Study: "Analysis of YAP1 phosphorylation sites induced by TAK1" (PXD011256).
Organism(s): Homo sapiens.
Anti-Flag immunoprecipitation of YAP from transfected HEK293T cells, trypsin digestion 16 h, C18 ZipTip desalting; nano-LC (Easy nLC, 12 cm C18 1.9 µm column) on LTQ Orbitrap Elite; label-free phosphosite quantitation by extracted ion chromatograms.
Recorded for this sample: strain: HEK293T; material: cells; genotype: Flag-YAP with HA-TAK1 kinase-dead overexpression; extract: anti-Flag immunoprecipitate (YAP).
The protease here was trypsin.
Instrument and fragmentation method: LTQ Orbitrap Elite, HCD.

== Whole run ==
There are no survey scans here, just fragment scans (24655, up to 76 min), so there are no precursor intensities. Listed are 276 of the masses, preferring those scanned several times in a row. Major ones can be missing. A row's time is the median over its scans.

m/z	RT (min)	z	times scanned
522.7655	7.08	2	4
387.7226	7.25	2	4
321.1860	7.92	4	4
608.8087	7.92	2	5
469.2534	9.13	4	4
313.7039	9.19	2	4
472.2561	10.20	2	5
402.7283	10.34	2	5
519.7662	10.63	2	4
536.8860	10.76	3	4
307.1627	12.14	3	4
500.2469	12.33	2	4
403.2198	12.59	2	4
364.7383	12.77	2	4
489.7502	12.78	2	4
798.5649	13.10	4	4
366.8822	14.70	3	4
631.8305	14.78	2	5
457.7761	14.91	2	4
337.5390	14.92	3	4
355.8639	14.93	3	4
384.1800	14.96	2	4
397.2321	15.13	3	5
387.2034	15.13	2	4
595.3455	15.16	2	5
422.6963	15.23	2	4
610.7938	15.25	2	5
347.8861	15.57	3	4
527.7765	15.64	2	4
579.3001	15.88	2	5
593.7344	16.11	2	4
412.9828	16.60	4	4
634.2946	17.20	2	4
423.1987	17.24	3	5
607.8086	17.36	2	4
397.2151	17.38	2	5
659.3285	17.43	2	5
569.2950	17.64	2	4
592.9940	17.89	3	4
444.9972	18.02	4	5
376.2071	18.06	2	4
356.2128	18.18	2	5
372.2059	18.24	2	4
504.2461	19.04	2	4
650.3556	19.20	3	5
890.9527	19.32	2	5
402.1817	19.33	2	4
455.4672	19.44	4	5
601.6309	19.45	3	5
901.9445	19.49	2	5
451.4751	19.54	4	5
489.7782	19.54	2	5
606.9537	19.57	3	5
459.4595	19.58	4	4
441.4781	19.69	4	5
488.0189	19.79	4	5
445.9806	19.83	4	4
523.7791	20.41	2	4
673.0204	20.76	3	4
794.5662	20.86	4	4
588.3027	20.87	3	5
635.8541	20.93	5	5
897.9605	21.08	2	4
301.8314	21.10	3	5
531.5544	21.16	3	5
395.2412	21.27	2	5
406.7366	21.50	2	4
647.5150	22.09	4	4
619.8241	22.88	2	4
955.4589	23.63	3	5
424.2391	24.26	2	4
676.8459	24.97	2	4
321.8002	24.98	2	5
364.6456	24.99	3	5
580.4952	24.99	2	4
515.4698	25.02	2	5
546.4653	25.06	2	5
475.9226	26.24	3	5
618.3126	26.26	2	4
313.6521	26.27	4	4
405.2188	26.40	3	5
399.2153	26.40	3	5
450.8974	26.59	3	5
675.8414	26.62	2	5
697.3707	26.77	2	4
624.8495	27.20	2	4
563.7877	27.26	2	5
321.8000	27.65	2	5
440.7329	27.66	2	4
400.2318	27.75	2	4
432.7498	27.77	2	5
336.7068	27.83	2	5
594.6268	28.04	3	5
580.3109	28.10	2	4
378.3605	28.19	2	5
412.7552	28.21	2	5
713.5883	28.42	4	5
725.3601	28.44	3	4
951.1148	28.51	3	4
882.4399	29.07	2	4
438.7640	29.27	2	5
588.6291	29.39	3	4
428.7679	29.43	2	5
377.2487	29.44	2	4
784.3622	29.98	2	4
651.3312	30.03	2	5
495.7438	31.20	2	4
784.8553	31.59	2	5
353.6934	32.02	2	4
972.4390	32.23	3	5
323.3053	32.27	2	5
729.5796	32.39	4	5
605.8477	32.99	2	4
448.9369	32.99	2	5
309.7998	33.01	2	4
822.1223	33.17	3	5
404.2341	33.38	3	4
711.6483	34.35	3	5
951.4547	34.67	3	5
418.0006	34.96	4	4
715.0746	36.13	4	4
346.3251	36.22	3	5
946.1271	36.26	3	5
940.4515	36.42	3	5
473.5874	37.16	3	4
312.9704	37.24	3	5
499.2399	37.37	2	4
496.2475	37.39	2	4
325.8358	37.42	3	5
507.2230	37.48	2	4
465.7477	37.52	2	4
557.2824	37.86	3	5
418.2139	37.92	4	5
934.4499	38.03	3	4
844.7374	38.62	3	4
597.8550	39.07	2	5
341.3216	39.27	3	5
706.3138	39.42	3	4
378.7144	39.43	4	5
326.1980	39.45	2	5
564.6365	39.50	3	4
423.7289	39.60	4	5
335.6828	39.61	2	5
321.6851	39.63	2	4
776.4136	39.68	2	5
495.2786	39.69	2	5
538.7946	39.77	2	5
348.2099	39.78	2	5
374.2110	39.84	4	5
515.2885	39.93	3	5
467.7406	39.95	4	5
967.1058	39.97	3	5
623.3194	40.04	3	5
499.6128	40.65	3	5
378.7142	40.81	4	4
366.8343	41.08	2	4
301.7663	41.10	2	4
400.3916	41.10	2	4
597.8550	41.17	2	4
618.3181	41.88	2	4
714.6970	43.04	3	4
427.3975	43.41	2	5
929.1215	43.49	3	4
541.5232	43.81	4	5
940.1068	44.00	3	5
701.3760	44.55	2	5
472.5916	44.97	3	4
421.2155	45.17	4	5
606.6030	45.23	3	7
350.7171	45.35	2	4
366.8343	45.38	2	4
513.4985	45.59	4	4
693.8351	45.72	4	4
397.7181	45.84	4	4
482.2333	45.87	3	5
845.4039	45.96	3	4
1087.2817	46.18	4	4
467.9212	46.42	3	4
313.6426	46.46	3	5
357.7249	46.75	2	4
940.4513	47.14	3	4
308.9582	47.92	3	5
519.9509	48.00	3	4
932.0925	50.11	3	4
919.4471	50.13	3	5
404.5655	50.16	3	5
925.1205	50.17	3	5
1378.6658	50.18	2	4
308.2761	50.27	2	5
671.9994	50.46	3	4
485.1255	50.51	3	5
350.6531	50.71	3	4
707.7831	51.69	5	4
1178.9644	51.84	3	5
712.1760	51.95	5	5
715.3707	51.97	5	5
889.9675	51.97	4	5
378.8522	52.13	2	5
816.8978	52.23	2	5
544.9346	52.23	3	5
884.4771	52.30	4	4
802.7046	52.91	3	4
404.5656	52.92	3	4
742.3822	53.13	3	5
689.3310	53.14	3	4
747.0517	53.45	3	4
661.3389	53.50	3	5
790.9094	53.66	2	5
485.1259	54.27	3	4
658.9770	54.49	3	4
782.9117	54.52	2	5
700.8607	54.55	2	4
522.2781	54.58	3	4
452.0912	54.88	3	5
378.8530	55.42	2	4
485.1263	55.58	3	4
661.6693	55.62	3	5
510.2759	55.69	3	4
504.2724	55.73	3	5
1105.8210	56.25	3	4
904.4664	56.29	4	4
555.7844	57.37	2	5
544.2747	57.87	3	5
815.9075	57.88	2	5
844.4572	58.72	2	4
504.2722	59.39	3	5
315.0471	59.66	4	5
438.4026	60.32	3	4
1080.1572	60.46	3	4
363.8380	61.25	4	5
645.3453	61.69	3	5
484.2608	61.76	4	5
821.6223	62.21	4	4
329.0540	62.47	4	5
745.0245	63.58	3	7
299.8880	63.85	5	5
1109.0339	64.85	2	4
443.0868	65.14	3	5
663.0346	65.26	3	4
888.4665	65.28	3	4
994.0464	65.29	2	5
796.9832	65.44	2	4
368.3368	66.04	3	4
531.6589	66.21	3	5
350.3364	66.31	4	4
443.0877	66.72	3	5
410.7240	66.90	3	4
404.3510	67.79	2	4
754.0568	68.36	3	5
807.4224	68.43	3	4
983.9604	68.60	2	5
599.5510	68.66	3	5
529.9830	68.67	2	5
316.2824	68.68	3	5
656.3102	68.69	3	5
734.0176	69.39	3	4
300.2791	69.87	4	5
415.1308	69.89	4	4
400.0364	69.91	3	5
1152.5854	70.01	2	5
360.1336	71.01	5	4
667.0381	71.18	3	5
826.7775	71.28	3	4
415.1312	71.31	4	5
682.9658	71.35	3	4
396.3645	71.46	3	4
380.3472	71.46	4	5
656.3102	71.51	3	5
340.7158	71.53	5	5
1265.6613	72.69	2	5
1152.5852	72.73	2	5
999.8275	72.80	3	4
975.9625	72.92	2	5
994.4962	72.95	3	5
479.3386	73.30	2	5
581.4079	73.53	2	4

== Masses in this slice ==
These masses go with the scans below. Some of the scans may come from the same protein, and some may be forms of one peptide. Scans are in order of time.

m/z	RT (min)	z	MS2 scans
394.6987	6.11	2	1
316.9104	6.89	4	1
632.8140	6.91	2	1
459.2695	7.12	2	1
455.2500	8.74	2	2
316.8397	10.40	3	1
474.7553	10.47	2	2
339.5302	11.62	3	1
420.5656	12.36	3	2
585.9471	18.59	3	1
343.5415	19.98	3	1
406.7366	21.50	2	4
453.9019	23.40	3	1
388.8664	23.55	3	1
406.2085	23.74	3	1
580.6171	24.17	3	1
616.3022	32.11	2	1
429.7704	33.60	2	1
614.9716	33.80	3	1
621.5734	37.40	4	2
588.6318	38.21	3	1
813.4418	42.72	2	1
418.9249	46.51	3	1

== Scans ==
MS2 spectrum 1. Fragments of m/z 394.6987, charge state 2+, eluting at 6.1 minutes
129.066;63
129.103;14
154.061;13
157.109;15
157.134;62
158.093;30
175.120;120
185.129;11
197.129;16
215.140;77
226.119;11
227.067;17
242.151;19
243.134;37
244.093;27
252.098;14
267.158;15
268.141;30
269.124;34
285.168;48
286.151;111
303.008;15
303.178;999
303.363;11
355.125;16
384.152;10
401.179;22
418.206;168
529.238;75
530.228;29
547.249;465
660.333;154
Suggested sequence: GAIEDQR
Estimated probability: 0.99
Close rivals: none
Protein: Angiomotin-like protein 2 (AMOTL2, Q9Y2J4)
Fragment ions: b(2) 129.066; y(1)-H2O 157.109; internal AI-CO 157.134; y(1)-NH3 158.093; y(1) 175.120; internal AI 185.129; internal IE-CO 215.140; b(3) 242.151; internal IE 243.134; internal DQ 244.093; y(2)-H2O 285.168; y(2)-NH3 286.151; y(2) 303.178; y(3)-NH3 401.179; y(3) 418.206; y(4)-H2O 529.238; y(4) 547.249; y(5) 660.333

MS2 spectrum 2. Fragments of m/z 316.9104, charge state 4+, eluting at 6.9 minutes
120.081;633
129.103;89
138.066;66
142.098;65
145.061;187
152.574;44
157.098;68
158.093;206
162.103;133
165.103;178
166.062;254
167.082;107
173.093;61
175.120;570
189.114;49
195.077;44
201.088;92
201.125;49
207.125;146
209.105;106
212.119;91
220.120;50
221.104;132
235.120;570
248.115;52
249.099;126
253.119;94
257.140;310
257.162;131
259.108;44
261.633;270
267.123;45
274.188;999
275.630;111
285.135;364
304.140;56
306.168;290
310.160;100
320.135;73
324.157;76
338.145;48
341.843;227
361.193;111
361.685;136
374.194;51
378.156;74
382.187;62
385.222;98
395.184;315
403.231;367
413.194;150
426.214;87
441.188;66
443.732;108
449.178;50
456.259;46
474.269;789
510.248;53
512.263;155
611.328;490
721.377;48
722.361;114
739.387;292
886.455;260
Suggested sequence: GSPHFQHAEVR
Estimated probability: 0.99
Close rivals: none
Protein: Angiomotin-like protein 2 (AMOTL2, Q9Y2J4)
Fragment ions: F immonium 120.081; b(2) 145.061; y(1)-NH3 158.093; internal AE-CO 173.093; y(1) 175.120; internal AE 201.088; internal PH-CO 207.125; internal HA 209.105; internal PH 235.120; internal HF-CO 257.140; y(2)-NH3 257.162; y(2) 274.188; internal HF 285.135; y(5) 2+ 306.168; internal HAE-H2O 320.135; internal HAE 338.145; y(8) 3+ 341.843; y(6)-H2O 2+ 361.193; y(6)-NH3 2+ 361.685; y(9) 3+ 374.194; internal PHF 382.187; y(3)-H2O 385.222; y(3) 403.231; internal HFQ 413.194; y(7) 2+ 443.732; y(4)-H2O 456.259; y(4) 474.269; internal PHFQ 510.248; y(8) 2+ 512.263; y(5) 611.328; y(6)-H2O 721.377; y(6)-NH3 722.361; y(6) 739.387; y(7) 886.455

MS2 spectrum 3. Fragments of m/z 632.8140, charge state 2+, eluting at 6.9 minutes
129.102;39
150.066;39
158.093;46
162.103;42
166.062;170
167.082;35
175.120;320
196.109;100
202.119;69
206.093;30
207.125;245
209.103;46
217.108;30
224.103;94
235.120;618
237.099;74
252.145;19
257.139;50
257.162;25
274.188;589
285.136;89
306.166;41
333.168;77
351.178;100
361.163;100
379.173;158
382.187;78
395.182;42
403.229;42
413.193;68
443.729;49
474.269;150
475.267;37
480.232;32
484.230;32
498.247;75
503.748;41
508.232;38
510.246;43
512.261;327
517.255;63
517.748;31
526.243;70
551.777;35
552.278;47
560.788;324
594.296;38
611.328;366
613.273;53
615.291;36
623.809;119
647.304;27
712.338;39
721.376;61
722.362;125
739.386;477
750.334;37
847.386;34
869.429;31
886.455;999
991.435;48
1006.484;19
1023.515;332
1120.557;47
Same neutral mass as scan 2, in a different charge state and at about the same time. Shared peaks include scan 2's y(3), y(4), y(5), y(5) 2+, y(6), y(7), y(7) 2+ and y(8) 2+.
Suggested sequence: GSPHFQHAEVR
Estimated probability: 0.99
Close rivals: none
Protein: Angiomotin-like protein 2 (AMOTL2, Q9Y2J4)
Fragment ions: y(1)-NH3 158.093; y(1) 175.120; internal PH-CO 207.125; internal HA 209.103; b(3)-H2O 224.103; internal PH 235.120; internal HF-CO 257.139; y(2)-NH3 257.162; y(2) 274.188; internal HF 285.136; y(5) 2+ 306.166; a(4) 351.178; b(4)-H2O 361.163; b(4) 379.173; internal PHF 382.187; y(3) 403.229; internal HFQ 413.193; y(7) 2+ 443.729; y(4) 474.269; internal FQHA 484.230; a(5) 498.247; y(8)-NH3 2+ 503.748; b(5)-H2O 508.232; internal PHFQ 510.246; y(8) 2+ 512.261; b(5) 526.243; y(9)-H2O 2+ 551.777; y(9)-NH3 2+ 552.278; y(9) 2+ 560.788; y(5)-NH3 594.296; y(5) 611.328; precursor-H2O 2+ 623.809; internal PHFQH 647.304; y(6)-H2O 721.376; y(6)-NH3 722.362; y(6) 739.386; y(7)-NH3 869.429; y(7) 886.455; b(9) 991.435; y(8)-NH3 1006.484; y(8) 1023.515

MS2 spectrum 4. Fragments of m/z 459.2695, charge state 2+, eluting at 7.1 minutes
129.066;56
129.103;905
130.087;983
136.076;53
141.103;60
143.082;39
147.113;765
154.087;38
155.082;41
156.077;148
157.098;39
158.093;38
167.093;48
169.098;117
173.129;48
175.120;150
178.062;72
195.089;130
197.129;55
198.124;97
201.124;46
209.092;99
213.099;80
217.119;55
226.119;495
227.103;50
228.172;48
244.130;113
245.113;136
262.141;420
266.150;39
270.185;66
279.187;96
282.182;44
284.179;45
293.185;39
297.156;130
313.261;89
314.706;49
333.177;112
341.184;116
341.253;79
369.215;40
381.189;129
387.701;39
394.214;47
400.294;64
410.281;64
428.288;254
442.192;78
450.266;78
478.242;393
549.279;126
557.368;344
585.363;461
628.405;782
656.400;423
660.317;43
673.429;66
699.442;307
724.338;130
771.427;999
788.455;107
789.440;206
Suggested sequence: KVLDLSDK
Estimated probability: 0.98
Close rivals: none
Protein: WD repeat-containing protein 72 (WDR72, Q3MJ13)
Fragment ions: y(1)-H2O 129.103; y(1)-NH3 130.087; y(1) 147.113; b(2) 228.172; y(2)-H2O 244.130; y(2)-NH3 245.113; y(2) 262.141; a(3) 313.261; b(3) 341.253; precursor-H2O 2+ 450.266; a(6) 628.405; b(6) 656.400; b(7) 771.427; y(7) 789.440

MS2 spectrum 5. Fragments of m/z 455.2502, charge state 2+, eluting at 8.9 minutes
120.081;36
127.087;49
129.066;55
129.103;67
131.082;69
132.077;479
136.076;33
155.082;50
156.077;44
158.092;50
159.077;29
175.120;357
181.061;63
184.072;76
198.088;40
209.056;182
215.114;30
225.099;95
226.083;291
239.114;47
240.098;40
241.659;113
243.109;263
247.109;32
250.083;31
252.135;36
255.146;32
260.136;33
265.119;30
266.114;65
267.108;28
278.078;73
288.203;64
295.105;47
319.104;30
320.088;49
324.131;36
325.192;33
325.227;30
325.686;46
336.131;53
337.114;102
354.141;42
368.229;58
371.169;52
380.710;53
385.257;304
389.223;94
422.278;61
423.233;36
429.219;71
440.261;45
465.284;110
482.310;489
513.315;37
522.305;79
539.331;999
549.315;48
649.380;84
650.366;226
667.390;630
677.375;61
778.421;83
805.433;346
Suggested sequence: NQQGPPLR
Estimated probability: 0.99
Close rivals: none
Protein: Angiomotin-like protein 2 (AMOTL2, Q9Y2J4)
Fragment ions: internal GP-CO 127.087; internal GP 155.082; y(1)-NH3 158.092; y(1) 175.120; a(2) 215.114; b(2)-H2O 225.099; b(2)-NH3 226.083; y(4) 2+ 241.659; b(2) 243.109; internal GPP 252.135; y(2) 288.203; y(6)-NH3 2+ 325.686; b(3)-NH3 354.141; y(3)-NH3 368.229; b(3) 371.169; y(3) 385.257; y(4)-NH3 465.284; y(4) 482.310; y(5)-NH3 522.305; y(5) 539.331; y(6)-NH3 650.366; y(6) 667.390; y(7)-NH3 778.421

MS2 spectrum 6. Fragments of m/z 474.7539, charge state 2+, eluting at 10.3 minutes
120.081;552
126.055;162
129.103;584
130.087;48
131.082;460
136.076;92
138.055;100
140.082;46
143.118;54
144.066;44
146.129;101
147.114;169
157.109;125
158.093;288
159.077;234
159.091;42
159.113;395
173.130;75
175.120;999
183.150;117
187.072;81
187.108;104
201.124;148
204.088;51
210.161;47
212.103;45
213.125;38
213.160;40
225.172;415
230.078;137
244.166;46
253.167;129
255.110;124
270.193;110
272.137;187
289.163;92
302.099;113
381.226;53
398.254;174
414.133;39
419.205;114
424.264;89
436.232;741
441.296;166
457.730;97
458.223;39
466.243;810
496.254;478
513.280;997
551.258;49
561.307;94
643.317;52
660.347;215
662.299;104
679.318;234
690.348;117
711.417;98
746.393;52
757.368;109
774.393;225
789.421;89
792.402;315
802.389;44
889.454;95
Suggested sequence: RLQDFNR
Estimated probability: 0.99
Close rivals: none
Protein: Angiomotin-like protein 2 (AMOTL2, Q9Y2J4)
Fragment ions: F immonium 120.081; y(1)-H2O 157.109; y(1)-NH3 158.093; y(1) 175.120; b(2)-NH3 253.167; b(2) 270.193; y(2)-NH3 272.137; y(2) 289.163; b(3)-NH3 381.226; b(3) 398.254; y(3)-NH3 419.205; y(3) 436.232; precursor-NH3 2+ 466.243; b(4)-NH3 496.254; b(4) 513.280; y(4) 551.258; b(5)-NH3 643.317; b(5) 660.347; y(5) 679.318; a(6) 746.393; b(6)-NH3 757.368; b(6) 774.393; y(6) 792.402

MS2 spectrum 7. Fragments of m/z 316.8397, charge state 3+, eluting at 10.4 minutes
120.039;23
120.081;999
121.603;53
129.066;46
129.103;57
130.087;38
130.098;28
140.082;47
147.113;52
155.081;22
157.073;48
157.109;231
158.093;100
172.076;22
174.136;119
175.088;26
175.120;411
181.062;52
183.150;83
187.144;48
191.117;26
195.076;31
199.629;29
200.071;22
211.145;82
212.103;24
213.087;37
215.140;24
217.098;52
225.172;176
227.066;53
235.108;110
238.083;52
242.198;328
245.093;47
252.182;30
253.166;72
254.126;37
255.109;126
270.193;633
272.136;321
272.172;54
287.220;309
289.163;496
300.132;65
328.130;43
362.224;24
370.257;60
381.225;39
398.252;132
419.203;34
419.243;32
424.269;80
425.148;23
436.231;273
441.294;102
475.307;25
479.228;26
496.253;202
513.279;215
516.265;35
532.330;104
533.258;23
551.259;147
The same neutral mass as scan 6, at another charge and at about the same time. Recurring here: scan 6's b(2), b(3), b(4), y(1), y(2), y(3) and y(4).
Suggested sequence: RLQDFNR
Estimated probability: 0.99
Close rivals: none
Protein: Angiomotin-like protein 2 (AMOTL2, Q9Y2J4)
Fragment ions: F immonium 120.081; y(1)-H2O 157.109; y(1)-NH3 158.093; y(1) 175.120; b(3)-NH3 2+ 191.117; b(3) 2+ 199.629; a(2) 242.198; b(2)-H2O 252.182; b(2)-NH3 253.166; b(2) 270.193; y(2)-NH3 272.136; y(2) 289.163; a(3) 370.257; b(3)-NH3 381.225; b(3) 398.252; y(3)-NH3 419.203; y(3) 436.231; b(4)-NH3 496.253; b(4) 513.279; y(4) 551.259

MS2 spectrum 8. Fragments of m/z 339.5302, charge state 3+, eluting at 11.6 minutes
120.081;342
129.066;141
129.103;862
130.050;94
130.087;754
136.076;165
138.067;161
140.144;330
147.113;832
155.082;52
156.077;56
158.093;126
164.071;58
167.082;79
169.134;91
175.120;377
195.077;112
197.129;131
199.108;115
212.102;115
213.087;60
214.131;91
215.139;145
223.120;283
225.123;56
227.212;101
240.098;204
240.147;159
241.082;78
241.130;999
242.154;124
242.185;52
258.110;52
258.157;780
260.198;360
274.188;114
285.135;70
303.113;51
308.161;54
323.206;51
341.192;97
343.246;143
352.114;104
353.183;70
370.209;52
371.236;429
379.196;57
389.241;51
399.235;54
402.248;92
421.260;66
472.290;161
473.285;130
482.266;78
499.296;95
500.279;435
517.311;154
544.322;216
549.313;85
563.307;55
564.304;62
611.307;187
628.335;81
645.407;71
Suggested sequence: TRLEQELK
Estimated probability: 0.99
Close rivals: none
Protein: Angiomotin-like protein 2 (AMOTL2, Q9Y2J4)
Fragment ions: y(1)-H2O 129.103; y(1)-NH3 130.087; y(1) 147.113; internal EQ-H2O 240.098; b(2)-H2O 240.147; b(2)-NH3 241.130; y(2)-H2O 242.185; internal EQ 258.110; b(2) 258.157; y(2) 260.198; a(3) 343.246; b(3) 371.236; b(6) 2+ 379.196; y(3) 389.241; internal RLE 399.235; a(4) 472.290; b(4)-H2O 482.266; y(4)-H2O 499.296; b(4) 500.279; b(5)-NH3 611.307; b(5) 628.335

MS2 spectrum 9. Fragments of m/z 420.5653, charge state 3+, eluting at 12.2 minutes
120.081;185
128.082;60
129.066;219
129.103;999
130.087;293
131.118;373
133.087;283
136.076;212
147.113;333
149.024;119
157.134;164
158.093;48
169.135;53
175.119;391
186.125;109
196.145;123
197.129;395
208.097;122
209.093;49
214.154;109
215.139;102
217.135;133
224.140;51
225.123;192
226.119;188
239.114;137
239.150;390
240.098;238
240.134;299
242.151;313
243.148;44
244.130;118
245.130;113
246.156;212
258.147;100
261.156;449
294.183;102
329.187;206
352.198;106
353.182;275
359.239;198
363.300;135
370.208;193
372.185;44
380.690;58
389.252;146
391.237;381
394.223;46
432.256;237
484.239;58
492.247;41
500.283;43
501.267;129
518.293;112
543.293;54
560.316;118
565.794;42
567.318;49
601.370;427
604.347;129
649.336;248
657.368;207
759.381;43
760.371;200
Suggested sequence: GALQLGM(ox)VDIAR
Estimated probability: 0.99
Close rivals: none
Protein: Probable E3 ubiquitin-protein ligase HECTD4 (HECTD4, Q9Y4D8)
Fragment ions: b(2) 129.066; y(1)-NH3 158.093; y(1) 175.119; a(3) 214.154; b(3)-H2O 224.140; b(3) 242.151; y(2) 246.156; b(4)-H2O 352.198; b(4)-NH3 353.182; y(3) 359.239; b(4) 370.208; y(7)-NH3 2+ 380.690; y(9)-NH3 2+ 501.267; y(7)-H2O 759.381; y(7)-NH3 760.371

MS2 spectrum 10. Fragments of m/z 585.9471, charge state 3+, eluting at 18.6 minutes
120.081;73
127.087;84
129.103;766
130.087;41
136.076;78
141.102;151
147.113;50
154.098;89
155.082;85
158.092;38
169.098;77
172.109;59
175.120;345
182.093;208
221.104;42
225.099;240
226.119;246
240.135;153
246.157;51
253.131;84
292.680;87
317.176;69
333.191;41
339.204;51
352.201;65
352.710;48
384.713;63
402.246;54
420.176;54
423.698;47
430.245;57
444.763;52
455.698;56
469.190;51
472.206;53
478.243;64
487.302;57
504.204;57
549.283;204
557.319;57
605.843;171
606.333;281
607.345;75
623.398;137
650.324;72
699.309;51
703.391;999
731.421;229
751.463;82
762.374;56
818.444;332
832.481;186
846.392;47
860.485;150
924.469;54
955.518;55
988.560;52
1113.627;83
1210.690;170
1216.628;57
Suggested sequence: APSHM(ox)SSSHSFPQLAR
Estimated probability: 0.99
Close rivals: none
Protein: Angiomotin-like protein 2 (AMOTL2, Q9Y2J4)
Fragment ions: F immonium 120.081; a(2) 141.102; y(1)-NH3 158.092; b(2) 169.098; y(1) 175.120; y(2) 246.157; y(5) 2+ 292.680; internal PQL 339.204; internal PSHM(ox) 469.190; y(4) 487.302; b(10)-H2O 2+ 504.204; b(13) 2+ 699.309; y(6) 731.421; y(7) 818.444; y(8) 955.518; y(11) 1216.628

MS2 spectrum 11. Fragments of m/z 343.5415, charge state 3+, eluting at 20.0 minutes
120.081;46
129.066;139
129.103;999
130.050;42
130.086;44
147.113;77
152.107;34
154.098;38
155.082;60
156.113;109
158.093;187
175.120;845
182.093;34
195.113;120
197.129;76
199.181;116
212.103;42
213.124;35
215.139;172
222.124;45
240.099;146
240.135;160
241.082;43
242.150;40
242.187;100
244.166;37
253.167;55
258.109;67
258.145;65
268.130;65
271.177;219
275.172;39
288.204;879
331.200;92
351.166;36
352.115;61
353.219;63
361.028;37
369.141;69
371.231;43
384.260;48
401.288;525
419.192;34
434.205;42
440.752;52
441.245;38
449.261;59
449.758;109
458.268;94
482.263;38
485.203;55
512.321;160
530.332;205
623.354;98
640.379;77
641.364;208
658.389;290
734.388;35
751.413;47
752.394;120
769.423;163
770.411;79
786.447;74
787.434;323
Suggested sequence: KLEEQILR
Estimated probability: 0.95
Close rivals: none
Protein: PAXIP1-associated glutamate-rich protein 1 (PAGR1, Q9BTK6)
Fragment ions: y(1)-NH3 158.093; y(1) 175.120; internal EQ-H2O 240.099; internal QI 242.150; b(2) 242.187; internal EQ 258.109; y(2)-NH3 271.177; y(2) 288.204; b(3)-H2O 353.219; b(3) 371.231; y(3)-NH3 384.260; y(3) 401.288; b(4)-H2O 482.263; y(4)-NH3 512.321; y(5)-H2O 640.379; y(5)-NH3 641.364; y(5) 658.389; y(6)-H2O 769.423; y(6)-NH3 770.411; y(6) 787.434

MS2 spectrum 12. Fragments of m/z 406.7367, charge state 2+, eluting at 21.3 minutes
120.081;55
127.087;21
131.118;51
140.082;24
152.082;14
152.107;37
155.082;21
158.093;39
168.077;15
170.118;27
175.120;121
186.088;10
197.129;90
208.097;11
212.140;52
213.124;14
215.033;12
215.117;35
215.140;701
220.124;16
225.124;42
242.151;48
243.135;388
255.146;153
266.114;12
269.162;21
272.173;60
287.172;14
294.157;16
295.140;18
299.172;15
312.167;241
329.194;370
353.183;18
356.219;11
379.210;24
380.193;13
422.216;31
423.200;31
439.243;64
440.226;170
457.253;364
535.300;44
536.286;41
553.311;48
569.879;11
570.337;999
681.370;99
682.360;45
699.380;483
Suggested sequence: LELQGPR
Estimated probability: 0.99
Close rivals: none
Protein: Nucleolin (NCL, P19338) (or a close relative)
Fragment ions: internal GP-CO 127.087; internal GP 155.082; y(1)-NH3 158.093; y(1) 175.120; internal QG 186.088; a(2) 215.140; b(2)-H2O 225.124; internal LQ 242.151; b(2) 243.135; y(2)-NH3 255.146; y(2) 272.173; internal LQG 299.172; y(3)-NH3 312.167; y(3) 329.194; b(3) 356.219; y(4)-H2O 439.243; y(4)-NH3 440.226; y(4) 457.253; y(5)-NH3 553.311; y(5) 570.337; y(6)-H2O 681.370; y(6)-NH3 682.360; y(6) 699.380

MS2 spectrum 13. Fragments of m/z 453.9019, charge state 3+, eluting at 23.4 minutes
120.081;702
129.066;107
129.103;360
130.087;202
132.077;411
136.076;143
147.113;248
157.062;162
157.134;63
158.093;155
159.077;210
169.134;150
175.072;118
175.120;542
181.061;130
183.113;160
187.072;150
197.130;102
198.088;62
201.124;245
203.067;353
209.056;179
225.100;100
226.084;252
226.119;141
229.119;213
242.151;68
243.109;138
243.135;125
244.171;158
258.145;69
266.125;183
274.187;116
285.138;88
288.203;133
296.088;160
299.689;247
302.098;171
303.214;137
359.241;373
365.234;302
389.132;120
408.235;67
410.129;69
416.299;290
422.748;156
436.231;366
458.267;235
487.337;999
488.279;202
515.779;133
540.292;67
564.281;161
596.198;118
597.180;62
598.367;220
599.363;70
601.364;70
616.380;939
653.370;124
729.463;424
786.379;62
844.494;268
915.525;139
Suggested sequence: NQSDADLEALRK
Estimated probability: 0.99
Close rivals: none
Protein: Apoptosis-stimulating of p53 protein 2 (TP53BP2, Q13625)
Fragment ions: y(1)-H2O 129.103; y(1)-NH3 130.087; y(1) 147.113; internal DA-CO 159.077; internal SD-CO 175.072; internal DA 187.072; internal DL-CO 201.124; internal SD 203.067; b(2)-H2O 225.100; b(2)-NH3 226.084; internal DL 229.119; b(2) 243.109; internal LE 243.135; y(4) 2+ 244.171; y(5)-H2O 2+ 299.689; internal DAD 302.098; y(2) 303.214; y(6) 2+ 365.234; internal SDAD 389.132; y(3) 416.299; y(7) 2+ 422.748; y(8) 2+ 458.267; y(4) 487.337; y(9) 2+ 515.779; y(5)-H2O 598.367; y(5) 616.380; y(6) 729.463; y(7) 844.494; y(8) 915.525

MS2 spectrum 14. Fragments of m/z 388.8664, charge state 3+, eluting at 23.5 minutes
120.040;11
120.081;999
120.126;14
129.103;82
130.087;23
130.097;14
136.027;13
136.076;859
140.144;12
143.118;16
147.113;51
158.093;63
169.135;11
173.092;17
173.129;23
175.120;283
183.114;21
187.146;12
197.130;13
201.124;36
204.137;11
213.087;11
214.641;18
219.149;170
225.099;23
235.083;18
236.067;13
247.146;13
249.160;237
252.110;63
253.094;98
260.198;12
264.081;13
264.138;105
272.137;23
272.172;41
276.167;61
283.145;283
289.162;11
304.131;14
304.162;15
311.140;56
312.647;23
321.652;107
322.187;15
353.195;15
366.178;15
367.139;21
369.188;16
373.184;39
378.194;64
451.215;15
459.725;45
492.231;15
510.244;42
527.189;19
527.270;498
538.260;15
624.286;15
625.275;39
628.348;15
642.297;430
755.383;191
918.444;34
Suggested sequence: VFYIDHNTR
Estimated probability: 0.99
Close rivals: none
Protein: Protein WWC3 (WWC3, Q9ULE0) (or a close relative)
Fragment ions: F immonium 120.081; Y immonium 136.076; y(1)-NH3 158.093; y(1) 175.120; a(2) 219.149; internal DH-CO 225.099; b(2) 247.146; internal HN 252.110; internal DH 253.094; y(4) 2+ 264.138; y(2) 276.167; internal FY-CO 283.145; internal FY 311.140; y(5)-H2O 2+ 312.647; y(5) 2+ 321.652; internal IDH 366.178; internal DHN 367.139; y(6)-H2O 2+ 369.188; y(3)-NH3 373.184; y(6) 2+ 378.194; y(7)-NH3 2+ 451.215; y(7) 2+ 459.725; y(4)-NH3 510.244; y(4) 527.270; y(5)-H2O 624.286; y(5)-NH3 625.275; y(5) 642.297; y(6) 755.383; y(7) 918.444

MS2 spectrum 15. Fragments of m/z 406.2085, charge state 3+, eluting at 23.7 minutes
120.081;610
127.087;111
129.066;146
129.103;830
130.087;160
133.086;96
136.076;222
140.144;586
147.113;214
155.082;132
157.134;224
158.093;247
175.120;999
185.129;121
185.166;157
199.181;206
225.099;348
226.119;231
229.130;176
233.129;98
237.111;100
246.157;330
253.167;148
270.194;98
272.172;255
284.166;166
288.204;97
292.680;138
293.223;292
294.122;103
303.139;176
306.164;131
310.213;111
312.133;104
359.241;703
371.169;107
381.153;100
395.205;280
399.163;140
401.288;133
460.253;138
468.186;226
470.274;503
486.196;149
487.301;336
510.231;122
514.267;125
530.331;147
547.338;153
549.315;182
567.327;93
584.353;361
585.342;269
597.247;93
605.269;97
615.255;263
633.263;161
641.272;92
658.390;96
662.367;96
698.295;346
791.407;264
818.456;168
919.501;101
Against scan 10, this peptide measures about 539.22 Da lighter. Shared peaks include scan 10's y(1), y(2), y(4), y(5) 2+ and y(7).
Suggested sequence: SSSHSFPQLAR
Estimated probability: 0.98
Close rivals: none
Protein: Angiomotin-like protein 2 (AMOTL2, Q9Y2J4)
Fragment ions: F immonium 120.081; internal LA-CO 157.134; y(1)-NH3 158.093; y(1) 175.120; internal LA 185.129; internal SH 225.099; internal PQ 226.119; y(2)-NH3 229.130; y(2) 246.157; y(5)-NH3 2+ 284.166; y(5) 2+ 292.680; internal SSH-H2O 294.122; internal SSH 312.133; y(3) 359.241; a(4) 371.169; b(4)-H2O 381.153; b(4) 399.163; b(5)-H2O 468.186; y(4)-NH3 470.274; b(5) 486.196; y(4) 487.301; y(5)-NH3 567.327; y(5) 584.353; a(6) 605.269; b(6)-H2O 615.255; b(6) 633.263; y(7) 818.456

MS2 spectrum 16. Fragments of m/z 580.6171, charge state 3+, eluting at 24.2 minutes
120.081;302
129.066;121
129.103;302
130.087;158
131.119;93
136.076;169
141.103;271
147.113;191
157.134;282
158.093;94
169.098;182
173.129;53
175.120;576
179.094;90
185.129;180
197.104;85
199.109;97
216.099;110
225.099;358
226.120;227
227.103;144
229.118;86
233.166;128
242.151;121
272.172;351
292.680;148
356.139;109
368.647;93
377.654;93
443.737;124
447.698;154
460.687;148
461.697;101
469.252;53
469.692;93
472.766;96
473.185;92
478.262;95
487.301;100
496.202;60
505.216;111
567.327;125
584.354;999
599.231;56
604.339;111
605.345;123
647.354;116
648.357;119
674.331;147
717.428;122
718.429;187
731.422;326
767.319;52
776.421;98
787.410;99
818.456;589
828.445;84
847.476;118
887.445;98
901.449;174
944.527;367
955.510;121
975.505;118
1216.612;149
Relative to scan 10, this peptide measures about 15.99 Da lighter. Shared peaks include that scan's b(2), y(1), y(4), y(5) 2+, y(6), y(7), y(8) and y(11).
Suggested sequence: APSHMSSSHSFPQLAR
Estimated probability: 0.99
Close rivals: none
Protein: Angiomotin-like protein 2 (AMOTL2, Q9Y2J4)
Fragment ions: F immonium 120.081; a(2) 141.103; internal LA-CO 157.134; y(1)-NH3 158.093; b(2) 169.098; y(1) 175.120; internal LA 185.129; internal SH-CO 197.104; internal SH 225.099; internal PQ 226.120; internal QL 242.151; y(5) 2+ 292.680; internal SHM 356.139; b(9) 2+ 461.697; y(8)-H2O 2+ 469.252; y(8) 2+ 478.262; y(4) 487.301; b(10) 2+ 505.216; y(5)-NH3 567.327; y(5) 584.354; y(12) 2+ 674.331; y(6) 731.422; b(8)-H2O 767.319; y(7) 818.456; y(8) 955.510; y(11) 1216.612

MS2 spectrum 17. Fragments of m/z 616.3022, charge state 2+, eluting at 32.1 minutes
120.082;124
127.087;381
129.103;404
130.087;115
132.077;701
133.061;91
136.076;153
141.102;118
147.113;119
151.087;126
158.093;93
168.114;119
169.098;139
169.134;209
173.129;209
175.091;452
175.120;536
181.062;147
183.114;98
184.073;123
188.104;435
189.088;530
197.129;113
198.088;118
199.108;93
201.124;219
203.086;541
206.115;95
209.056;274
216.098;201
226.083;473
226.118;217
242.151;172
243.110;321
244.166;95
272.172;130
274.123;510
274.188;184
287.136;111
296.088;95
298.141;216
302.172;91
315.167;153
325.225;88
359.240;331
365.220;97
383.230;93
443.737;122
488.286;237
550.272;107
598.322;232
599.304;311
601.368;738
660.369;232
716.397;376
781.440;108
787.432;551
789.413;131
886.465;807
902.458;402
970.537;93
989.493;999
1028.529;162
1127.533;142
Compared with scan 13, the neutral mass is about 128.09 Da lighter. Shared peaks include that scan's b(2). Shifted by that mass: that scan's y(2) to 175.120 (y(1) here), y(4) to 359.240 (y(3) here), y(5) to 488.286 (y(4) here), y(6) to 601.368 (y(5) here), y(7) to 716.397 (y(6) here).
Suggested sequence: NQSDADLEALR
Estimated probability: 0.99
Close rivals: none
Protein: Apoptosis-stimulating of p53 protein 2 (TP53BP2, Q13625)
Fragment ions: y(1)-NH3 158.093; y(1) 175.120; b(2)-NH3 226.083; b(2) 243.110; y(3) 359.240; y(4) 488.286; y(10)-H2O 2+ 550.272; y(5) 601.368; y(6) 716.397; y(7) 787.432; y(8) 902.458; y(9) 989.493

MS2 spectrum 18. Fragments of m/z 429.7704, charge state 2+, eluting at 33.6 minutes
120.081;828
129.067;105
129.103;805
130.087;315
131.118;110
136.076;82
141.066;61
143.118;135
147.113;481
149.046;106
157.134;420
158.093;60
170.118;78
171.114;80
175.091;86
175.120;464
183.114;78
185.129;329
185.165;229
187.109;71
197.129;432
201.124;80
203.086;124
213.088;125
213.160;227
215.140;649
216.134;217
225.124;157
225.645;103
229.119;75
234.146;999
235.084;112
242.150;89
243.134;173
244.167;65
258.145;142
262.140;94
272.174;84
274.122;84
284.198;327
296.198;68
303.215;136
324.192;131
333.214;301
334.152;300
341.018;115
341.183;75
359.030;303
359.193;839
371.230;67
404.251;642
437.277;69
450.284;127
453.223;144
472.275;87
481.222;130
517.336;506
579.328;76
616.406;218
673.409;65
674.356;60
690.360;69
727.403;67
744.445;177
Suggested sequence: ELVLAVSK
Estimated probability: 0.99
Close rivals: none
Protein: Apoptosis-stimulating of p53 protein 2 (TP53BP2, Q13625)
Fragment ions: y(1)-H2O 129.103; y(1)-NH3 130.087; y(1) 147.113; a(2) 215.140; y(2)-H2O 216.134; b(2)-H2O 225.124; y(2) 234.146; b(2) 243.134; internal AVS 258.145; internal VLA 284.198; b(3)-H2O 324.192; y(3) 333.214; internal LAVS 371.230; y(4) 404.251; b(4)-H2O 437.277; y(5) 517.336; y(6) 616.406

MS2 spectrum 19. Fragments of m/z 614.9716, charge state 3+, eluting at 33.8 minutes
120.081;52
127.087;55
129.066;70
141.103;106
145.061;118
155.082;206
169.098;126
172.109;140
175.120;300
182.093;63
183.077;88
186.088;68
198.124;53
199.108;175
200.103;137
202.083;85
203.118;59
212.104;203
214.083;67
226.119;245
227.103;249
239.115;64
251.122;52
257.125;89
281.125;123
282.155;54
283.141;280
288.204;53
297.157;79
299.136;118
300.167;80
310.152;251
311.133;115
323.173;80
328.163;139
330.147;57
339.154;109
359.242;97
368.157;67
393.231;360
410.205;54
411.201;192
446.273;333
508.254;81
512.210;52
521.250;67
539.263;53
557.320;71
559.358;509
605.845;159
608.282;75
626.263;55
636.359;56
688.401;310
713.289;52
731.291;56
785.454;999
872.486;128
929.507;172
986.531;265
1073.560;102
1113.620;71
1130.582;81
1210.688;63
Suggested sequence: QAGAPGGSSGSGGSPELSALR
Estimated probability: 0.99
Close rivals: none
Protein: Angiomotin-like protein 2 (AMOTL2, Q9Y2J4)
Fragment ions: internal PG-CO 127.087; internal AG 129.066; internal AP-CO 141.103; internal GS 145.061; internal PG 155.082; internal AP 169.098; a(2) 172.109; y(1) 175.120; b(2)-H2O 182.093; b(2)-NH3 183.077; internal PE-CO 199.108; b(2) 200.103; internal GGS 202.083; internal PGG 212.104; internal GAP 226.119; internal PE 227.103; b(3)-H2O 239.115; b(3) 257.125; internal GAPG 283.141; y(2) 288.204; internal AGAP 297.157; internal PGGS 299.136; a(4) 300.167; b(4)-H2O 310.152; b(4)-NH3 311.133; b(4) 328.163; y(3) 359.242; y(7) 2+ 393.231; y(4) 446.273; b(7)-H2O 521.250; b(7) 539.263; y(5) 559.358; b(8)-H2O 608.282; y(6) 688.401; y(7) 785.454; y(8) 872.486; y(9) 929.507; y(10) 986.531; y(11) 1073.560; y(12) 1130.582

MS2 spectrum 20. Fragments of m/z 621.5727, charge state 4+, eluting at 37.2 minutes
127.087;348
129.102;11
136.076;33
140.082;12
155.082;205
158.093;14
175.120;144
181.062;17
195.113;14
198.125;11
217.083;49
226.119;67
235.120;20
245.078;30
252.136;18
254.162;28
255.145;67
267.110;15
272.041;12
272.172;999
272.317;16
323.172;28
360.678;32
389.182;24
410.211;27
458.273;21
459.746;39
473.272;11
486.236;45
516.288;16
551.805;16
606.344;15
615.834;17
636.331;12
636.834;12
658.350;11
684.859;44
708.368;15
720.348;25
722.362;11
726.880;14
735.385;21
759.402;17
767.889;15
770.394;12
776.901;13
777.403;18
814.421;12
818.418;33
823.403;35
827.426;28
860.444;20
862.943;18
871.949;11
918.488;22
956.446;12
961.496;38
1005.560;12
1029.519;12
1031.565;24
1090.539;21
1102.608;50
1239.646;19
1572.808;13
Suggested sequence: GPPPQYPHVVLAHETTTAVTDPR
Estimated probability: 0.90
Close rivals: none
Protein: Angiomotin-like protein 2 (AMOTL2, Q9Y2J4)
Fragment ions: a(2) 127.087; Y immonium 136.076; b(2) 155.082; y(1)-NH3 158.093; y(1) 175.120; internal PP 195.113; internal PQ-CO 198.125; internal TD 217.083; internal PQ 226.119; internal PH 235.120; b(3) 252.136; y(2)-H2O 254.162; y(2)-NH3 255.145; internal HE 267.110; y(2) 272.172; internal PPQ 323.172; internal PQY 389.182; internal PPQY 486.236; y(6) 658.350; internal PPQYPH 720.348; internal PQYPHV 722.362; y(7) 759.402; b(22) 3+ 770.394; y(8) 860.444; b(16) 2+ 862.943; y(9) 961.496; y(10) 1090.539; b(12)-NH3 1239.646

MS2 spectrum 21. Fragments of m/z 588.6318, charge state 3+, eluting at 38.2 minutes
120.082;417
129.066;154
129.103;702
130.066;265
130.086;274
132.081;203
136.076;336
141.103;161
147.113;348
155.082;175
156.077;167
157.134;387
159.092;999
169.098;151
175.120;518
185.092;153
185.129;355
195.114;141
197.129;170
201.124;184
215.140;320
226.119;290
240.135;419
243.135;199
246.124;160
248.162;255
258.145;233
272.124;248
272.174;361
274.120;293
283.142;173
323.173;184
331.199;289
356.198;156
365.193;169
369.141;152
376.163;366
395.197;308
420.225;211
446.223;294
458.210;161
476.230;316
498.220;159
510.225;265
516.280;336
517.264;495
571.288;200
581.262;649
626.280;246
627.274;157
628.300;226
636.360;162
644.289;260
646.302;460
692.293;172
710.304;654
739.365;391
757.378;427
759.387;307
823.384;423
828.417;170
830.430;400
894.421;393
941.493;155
Suggested sequence: EKEEQILALEADM(ox)TK
Estimated probability: 0.99
Close rivals: none
Protein: Angiomotin-like protein 2 (AMOTL2, Q9Y2J4)
Fragment ions: y(1)-H2O 129.103; y(1)-NH3 130.086; y(1) 147.113; b(3)-H2O 2+ 185.092; b(2)-H2O 240.135; y(2) 248.162; b(2) 258.145; y(3)-CH4SO 331.199; y(3) 395.197; y(4)-CH4SO 446.223; b(4)-H2O 498.220; y(4) 510.225; y(5)-CH4SO 517.264; y(5) 581.262; b(5)-H2O 626.280; b(5) 644.289; y(6)-CH4SO 646.302; y(6)-H2O 692.293; y(6) 710.304; b(6)-H2O 739.365; b(6) 757.378; y(7)-CH4SO 759.387; y(7) 823.384; y(8)-CH4SO 830.430; y(8) 894.421; b(8) 941.493

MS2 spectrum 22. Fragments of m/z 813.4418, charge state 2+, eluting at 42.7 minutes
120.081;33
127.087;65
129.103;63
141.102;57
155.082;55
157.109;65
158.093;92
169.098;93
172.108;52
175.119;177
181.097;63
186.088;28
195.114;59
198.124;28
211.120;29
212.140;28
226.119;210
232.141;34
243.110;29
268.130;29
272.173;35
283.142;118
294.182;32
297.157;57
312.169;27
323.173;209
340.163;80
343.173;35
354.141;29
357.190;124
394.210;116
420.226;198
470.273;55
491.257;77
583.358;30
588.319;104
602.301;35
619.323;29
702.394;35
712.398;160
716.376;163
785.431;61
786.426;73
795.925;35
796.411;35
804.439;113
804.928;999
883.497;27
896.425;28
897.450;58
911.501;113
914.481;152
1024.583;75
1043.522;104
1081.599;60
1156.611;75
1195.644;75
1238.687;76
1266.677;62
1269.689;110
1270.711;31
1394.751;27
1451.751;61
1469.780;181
Suggested sequence: RAELLEQALGNAQGR
Estimated probability: 0.99
Close rivals: none
Protein: Angiomotin-like protein 2 (AMOTL2, Q9Y2J4)
Fragment ions: y(1)-H2O 157.109; y(1)-NH3 158.093; y(1) 175.119; internal NA 186.088; b(2)-NH3 211.120; y(2) 232.141; internal GNA 243.110; b(3)-NH3 340.163; y(3)-NH3 343.173; b(3) 357.190; b(4) 470.273; b(5) 583.358; y(6) 602.301; b(6) 712.398; y(8) 786.426; precursor-H2O 2+ 804.439; precursor-NH3 2+ 804.928; a(8) 883.497; y(9)-NH3 897.450; b(8) 911.501; y(9) 914.481; b(9) 1024.583; y(10) 1043.522; b(10) 1081.599; y(11) 1156.611; b(11) 1195.644; a(12) 1238.687; b(12) 1266.677; y(12) 1269.689; b(13) 1394.751; b(14) 1451.751; y(14) 1469.780

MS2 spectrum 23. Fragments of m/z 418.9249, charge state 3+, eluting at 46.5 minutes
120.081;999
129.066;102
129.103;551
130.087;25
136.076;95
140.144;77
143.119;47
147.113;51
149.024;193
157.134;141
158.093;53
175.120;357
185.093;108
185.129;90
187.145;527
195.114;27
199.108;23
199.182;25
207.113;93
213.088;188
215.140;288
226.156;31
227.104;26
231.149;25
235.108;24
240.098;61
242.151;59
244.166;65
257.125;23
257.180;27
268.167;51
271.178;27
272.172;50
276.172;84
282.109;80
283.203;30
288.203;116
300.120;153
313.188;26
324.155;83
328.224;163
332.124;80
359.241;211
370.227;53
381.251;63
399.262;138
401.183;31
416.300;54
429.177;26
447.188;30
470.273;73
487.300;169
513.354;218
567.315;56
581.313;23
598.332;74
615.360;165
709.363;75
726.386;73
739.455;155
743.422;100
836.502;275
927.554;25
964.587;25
Suggested sequence: TLLAIQQQALR
Estimated probability: 0.99
Close rivals: none
Protein: Angiomotin-like protein 2 (AMOTL2, Q9Y2J4)
Fragment ions: y(1)-NH3 158.093; y(1) 175.120; a(2) 187.145; b(2) 215.140; y(2)-NH3 271.178; y(2) 288.203; internal AIQ 313.188; b(3) 328.224; y(3) 359.241; b(4)-H2O 381.251; b(4) 399.262; y(4)-NH3 470.273; y(4) 487.300; y(5)-NH3 598.332; y(5) 615.360; y(6)-NH3 726.386; y(6) 743.422

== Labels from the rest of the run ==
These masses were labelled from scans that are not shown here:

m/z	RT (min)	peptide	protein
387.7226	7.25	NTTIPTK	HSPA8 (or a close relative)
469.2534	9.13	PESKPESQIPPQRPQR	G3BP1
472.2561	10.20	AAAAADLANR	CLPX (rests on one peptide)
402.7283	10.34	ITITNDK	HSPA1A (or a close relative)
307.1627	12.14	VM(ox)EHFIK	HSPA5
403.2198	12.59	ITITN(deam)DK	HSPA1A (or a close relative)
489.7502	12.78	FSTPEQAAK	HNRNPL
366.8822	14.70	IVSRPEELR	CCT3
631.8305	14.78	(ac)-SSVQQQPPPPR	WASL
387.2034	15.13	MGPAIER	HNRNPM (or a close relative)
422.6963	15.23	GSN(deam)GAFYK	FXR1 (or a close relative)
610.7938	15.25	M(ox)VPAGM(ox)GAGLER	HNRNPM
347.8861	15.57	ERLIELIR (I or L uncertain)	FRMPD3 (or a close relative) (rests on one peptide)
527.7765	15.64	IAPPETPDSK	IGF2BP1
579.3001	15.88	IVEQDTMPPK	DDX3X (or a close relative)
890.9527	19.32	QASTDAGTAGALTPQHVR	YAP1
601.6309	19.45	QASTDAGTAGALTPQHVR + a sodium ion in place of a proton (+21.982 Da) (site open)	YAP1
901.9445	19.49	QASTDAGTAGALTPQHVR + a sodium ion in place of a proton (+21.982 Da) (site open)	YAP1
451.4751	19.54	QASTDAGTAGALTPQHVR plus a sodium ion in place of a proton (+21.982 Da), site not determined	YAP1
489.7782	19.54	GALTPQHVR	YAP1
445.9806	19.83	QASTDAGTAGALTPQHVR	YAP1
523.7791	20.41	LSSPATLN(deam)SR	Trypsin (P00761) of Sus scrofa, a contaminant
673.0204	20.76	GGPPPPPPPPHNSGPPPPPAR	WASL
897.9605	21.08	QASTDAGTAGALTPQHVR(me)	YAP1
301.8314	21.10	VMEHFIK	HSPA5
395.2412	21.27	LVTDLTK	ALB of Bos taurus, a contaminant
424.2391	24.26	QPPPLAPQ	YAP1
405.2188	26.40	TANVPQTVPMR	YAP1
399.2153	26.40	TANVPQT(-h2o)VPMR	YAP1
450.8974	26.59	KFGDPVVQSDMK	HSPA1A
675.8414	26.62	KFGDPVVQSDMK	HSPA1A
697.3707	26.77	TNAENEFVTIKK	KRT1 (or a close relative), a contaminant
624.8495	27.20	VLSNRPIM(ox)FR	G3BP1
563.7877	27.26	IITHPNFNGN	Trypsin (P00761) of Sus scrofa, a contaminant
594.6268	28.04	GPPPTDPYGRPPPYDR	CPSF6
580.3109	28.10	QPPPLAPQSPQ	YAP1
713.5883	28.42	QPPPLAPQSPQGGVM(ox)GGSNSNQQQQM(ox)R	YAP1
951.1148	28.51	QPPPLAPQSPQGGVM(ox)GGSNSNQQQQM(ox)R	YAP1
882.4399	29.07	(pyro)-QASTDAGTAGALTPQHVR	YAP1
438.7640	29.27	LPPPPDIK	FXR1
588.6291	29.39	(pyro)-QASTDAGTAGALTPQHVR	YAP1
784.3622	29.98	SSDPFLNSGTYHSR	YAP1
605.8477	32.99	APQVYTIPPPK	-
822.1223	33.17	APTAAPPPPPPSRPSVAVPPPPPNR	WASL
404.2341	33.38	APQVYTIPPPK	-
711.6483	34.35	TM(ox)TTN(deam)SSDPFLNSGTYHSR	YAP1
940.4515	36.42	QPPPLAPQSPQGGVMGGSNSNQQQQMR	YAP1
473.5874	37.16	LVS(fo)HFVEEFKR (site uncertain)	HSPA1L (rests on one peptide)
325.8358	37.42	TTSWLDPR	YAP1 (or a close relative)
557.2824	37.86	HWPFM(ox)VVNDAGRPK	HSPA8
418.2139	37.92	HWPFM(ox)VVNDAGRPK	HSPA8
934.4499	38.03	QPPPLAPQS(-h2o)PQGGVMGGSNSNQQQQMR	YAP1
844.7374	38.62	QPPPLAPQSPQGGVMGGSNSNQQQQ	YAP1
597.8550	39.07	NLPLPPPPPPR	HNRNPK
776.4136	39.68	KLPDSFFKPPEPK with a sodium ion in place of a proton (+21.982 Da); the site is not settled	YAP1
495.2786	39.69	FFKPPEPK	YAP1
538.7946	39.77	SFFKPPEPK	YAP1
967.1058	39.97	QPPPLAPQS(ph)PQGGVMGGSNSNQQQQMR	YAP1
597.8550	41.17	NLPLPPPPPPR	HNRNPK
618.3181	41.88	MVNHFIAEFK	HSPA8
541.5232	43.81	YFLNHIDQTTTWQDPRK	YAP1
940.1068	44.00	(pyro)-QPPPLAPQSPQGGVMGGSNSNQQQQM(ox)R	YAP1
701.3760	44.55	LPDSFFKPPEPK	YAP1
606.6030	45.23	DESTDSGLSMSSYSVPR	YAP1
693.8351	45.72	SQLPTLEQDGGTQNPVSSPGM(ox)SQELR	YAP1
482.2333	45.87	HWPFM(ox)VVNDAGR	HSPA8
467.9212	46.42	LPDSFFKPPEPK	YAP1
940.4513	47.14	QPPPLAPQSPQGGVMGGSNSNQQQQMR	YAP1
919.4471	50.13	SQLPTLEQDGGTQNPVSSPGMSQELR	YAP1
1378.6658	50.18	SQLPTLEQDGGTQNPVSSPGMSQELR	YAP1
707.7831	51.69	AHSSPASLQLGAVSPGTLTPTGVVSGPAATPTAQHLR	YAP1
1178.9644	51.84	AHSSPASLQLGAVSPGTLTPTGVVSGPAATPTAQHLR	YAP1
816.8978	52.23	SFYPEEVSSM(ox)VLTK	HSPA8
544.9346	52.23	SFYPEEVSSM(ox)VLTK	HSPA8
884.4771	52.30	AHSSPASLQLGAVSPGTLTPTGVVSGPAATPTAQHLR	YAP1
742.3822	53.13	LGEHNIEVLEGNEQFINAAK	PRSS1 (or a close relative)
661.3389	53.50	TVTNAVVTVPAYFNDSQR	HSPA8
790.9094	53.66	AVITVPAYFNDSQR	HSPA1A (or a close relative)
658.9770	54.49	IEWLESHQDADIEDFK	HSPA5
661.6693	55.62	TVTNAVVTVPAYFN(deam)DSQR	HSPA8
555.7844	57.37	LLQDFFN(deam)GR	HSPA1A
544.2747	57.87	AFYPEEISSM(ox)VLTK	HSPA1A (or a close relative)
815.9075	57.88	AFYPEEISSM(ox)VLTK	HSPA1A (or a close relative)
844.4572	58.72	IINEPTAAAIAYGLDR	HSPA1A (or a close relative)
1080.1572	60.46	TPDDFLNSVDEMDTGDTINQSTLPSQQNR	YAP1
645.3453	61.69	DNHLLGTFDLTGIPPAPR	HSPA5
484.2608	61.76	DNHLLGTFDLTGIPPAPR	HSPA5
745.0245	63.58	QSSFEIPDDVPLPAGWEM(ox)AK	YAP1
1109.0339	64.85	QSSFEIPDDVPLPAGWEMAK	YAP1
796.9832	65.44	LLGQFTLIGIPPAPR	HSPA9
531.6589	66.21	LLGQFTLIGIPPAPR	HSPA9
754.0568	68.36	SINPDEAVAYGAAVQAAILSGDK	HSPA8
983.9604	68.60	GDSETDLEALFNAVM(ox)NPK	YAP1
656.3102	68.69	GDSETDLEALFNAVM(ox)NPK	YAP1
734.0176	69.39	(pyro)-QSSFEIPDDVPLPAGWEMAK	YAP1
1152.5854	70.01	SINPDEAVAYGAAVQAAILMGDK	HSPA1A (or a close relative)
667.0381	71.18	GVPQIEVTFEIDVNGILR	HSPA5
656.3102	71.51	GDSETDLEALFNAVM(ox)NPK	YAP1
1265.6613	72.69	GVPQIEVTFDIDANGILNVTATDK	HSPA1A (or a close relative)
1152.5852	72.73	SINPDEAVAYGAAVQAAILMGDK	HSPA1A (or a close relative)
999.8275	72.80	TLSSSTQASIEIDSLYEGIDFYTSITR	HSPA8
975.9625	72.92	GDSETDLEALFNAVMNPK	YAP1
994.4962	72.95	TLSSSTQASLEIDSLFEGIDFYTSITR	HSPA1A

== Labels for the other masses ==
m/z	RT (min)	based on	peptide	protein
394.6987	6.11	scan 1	GAIEDQR	AMOTL2
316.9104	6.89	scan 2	GSPHFQHAEVR	AMOTL2
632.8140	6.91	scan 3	GSPHFQHAEVR	AMOTL2
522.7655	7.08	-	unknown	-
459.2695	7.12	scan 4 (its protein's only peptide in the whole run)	KVLDLSDK	WDR72 (rests on one peptide)
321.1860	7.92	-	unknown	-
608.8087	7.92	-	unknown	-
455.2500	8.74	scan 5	NQQGPPLR	AMOTL2
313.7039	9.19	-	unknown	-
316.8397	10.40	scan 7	RLQDFNR	AMOTL2
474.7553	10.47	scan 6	RLQDFNR	AMOTL2
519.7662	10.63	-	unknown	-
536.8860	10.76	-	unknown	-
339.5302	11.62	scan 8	TRLEQELK	AMOTL2
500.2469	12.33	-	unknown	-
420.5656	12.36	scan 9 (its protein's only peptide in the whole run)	GALQLGM(ox)VDIAR	HECTD4 (rests on one peptide)
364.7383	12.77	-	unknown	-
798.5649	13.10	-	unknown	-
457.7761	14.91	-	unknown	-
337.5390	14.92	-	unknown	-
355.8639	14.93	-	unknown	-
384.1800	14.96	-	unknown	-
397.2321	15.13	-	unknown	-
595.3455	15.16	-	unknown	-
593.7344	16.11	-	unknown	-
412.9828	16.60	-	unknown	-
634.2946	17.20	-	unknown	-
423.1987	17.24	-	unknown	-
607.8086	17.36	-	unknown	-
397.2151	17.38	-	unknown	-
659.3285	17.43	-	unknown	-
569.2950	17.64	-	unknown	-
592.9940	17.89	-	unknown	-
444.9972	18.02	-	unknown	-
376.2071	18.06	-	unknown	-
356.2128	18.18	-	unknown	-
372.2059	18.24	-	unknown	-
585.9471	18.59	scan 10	APSHM(ox)SSSHSFPQLAR	AMOTL2
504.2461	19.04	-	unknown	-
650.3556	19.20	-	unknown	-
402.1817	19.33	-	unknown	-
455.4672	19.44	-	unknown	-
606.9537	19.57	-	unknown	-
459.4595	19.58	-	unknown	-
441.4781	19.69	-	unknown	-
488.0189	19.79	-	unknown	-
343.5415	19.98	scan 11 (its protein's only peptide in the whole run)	KLEEQILR	PAGR1 (rests on one peptide)
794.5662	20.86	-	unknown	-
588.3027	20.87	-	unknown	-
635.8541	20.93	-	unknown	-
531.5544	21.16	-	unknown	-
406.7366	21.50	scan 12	LELQGPR	NCL (or a close relative)
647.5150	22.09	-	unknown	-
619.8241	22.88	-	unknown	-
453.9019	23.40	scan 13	NQSDADLEALRK	TP53BP2
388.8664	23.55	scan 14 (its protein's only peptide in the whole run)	VFYIDHNTR	WWC3 (or a close relative) (rests on one peptide)
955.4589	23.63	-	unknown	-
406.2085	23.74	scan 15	SSSHSFPQLAR	AMOTL2
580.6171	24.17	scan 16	APSHMSSSHSFPQLAR	AMOTL2
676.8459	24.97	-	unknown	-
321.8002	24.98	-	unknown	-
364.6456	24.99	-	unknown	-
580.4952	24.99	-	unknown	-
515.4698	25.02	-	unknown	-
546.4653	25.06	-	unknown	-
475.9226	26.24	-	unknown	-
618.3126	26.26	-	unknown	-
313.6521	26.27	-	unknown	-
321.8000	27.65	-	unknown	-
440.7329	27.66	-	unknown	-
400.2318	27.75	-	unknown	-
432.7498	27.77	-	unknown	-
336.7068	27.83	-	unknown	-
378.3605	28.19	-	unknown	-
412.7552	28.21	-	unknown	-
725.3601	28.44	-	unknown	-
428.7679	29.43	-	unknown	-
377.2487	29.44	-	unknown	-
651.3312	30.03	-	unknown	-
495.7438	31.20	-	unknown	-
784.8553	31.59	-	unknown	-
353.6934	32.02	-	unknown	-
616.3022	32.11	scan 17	NQSDADLEALR	TP53BP2
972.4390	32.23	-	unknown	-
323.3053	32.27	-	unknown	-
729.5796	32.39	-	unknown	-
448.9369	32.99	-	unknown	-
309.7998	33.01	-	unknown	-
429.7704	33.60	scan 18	ELVLAVSK	TP53BP2
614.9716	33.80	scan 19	QAGAPGGSSGSGGSPELSALR	AMOTL2
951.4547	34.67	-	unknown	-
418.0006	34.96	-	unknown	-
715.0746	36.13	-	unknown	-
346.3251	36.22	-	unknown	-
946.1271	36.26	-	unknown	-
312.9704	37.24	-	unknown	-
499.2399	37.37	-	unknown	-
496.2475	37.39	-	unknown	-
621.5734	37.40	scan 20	GPPPQYPHVVLAHETTTAVTDPR	AMOTL2
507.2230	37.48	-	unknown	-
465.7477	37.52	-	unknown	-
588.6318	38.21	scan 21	EKEEQILALEADM(ox)TK	AMOTL2
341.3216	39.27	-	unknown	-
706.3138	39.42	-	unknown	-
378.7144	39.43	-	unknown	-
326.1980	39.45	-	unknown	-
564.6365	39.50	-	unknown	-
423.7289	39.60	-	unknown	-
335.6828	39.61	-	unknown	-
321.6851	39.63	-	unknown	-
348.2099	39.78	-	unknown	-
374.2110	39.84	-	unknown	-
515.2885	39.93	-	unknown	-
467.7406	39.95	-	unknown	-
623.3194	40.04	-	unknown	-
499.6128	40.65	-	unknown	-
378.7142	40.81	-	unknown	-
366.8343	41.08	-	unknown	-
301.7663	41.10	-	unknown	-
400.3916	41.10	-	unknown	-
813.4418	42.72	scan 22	RAELLEQALGNAQGR	AMOTL2
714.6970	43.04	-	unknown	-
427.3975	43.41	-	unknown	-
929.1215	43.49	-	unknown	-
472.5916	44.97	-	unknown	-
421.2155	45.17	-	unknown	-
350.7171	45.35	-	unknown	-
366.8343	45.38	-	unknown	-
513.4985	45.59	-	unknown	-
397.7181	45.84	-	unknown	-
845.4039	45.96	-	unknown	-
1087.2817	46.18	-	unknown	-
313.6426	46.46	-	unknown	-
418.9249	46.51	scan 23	TLLAIQQQALR	AMOTL2
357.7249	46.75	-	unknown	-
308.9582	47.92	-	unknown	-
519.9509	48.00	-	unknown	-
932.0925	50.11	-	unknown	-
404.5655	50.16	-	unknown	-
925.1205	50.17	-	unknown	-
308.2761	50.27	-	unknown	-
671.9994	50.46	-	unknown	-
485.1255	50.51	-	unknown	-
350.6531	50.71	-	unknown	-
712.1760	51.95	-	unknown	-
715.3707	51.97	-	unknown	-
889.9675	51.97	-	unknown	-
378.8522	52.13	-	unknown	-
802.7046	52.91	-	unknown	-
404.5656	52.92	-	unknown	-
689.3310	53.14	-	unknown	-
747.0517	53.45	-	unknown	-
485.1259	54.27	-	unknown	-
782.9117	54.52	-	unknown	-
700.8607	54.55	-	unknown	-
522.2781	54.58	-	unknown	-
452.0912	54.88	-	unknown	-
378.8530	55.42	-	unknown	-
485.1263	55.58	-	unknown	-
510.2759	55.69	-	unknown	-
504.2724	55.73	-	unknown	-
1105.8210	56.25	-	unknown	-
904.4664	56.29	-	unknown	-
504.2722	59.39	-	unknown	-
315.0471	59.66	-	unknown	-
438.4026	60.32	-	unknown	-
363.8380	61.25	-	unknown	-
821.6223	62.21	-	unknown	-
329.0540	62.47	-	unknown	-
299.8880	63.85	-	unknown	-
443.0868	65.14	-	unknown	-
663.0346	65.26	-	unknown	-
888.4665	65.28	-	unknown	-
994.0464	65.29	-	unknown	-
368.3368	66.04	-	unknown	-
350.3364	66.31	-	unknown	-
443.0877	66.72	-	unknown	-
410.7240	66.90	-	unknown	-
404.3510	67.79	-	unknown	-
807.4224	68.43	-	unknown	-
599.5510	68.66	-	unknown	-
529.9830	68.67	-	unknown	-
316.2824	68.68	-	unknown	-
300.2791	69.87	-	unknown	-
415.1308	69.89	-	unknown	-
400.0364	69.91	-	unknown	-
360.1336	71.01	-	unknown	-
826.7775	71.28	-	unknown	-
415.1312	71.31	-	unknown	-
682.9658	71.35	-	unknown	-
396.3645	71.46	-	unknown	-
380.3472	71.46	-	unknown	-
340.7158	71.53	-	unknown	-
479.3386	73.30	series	likely a PEG-type polymer or detergent, in a series 44.026 Da apart in neutral mass	-
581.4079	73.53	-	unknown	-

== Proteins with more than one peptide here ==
- Scans 1, 2, 3, 5, 6, 7, 8, 10, 15, 16, 19, 20, 21, 22 and 23: 12 peptides of Angiomotin-like protein 2 (AMOTL2, Q9Y2J4). These scans cover residues 30-40, 174-197, 208-230, 235-245, 386-392, 446-452, 454-468, 512-519, 527-547 and 554-568 of its 779 residues.
- Scans 13, 17 and 18: 3 peptides of Apoptosis-stimulating of p53 protein 2 (TP53BP2, Q13625). These scans cover residues 227-234 and 712-723 of its 1128 residues.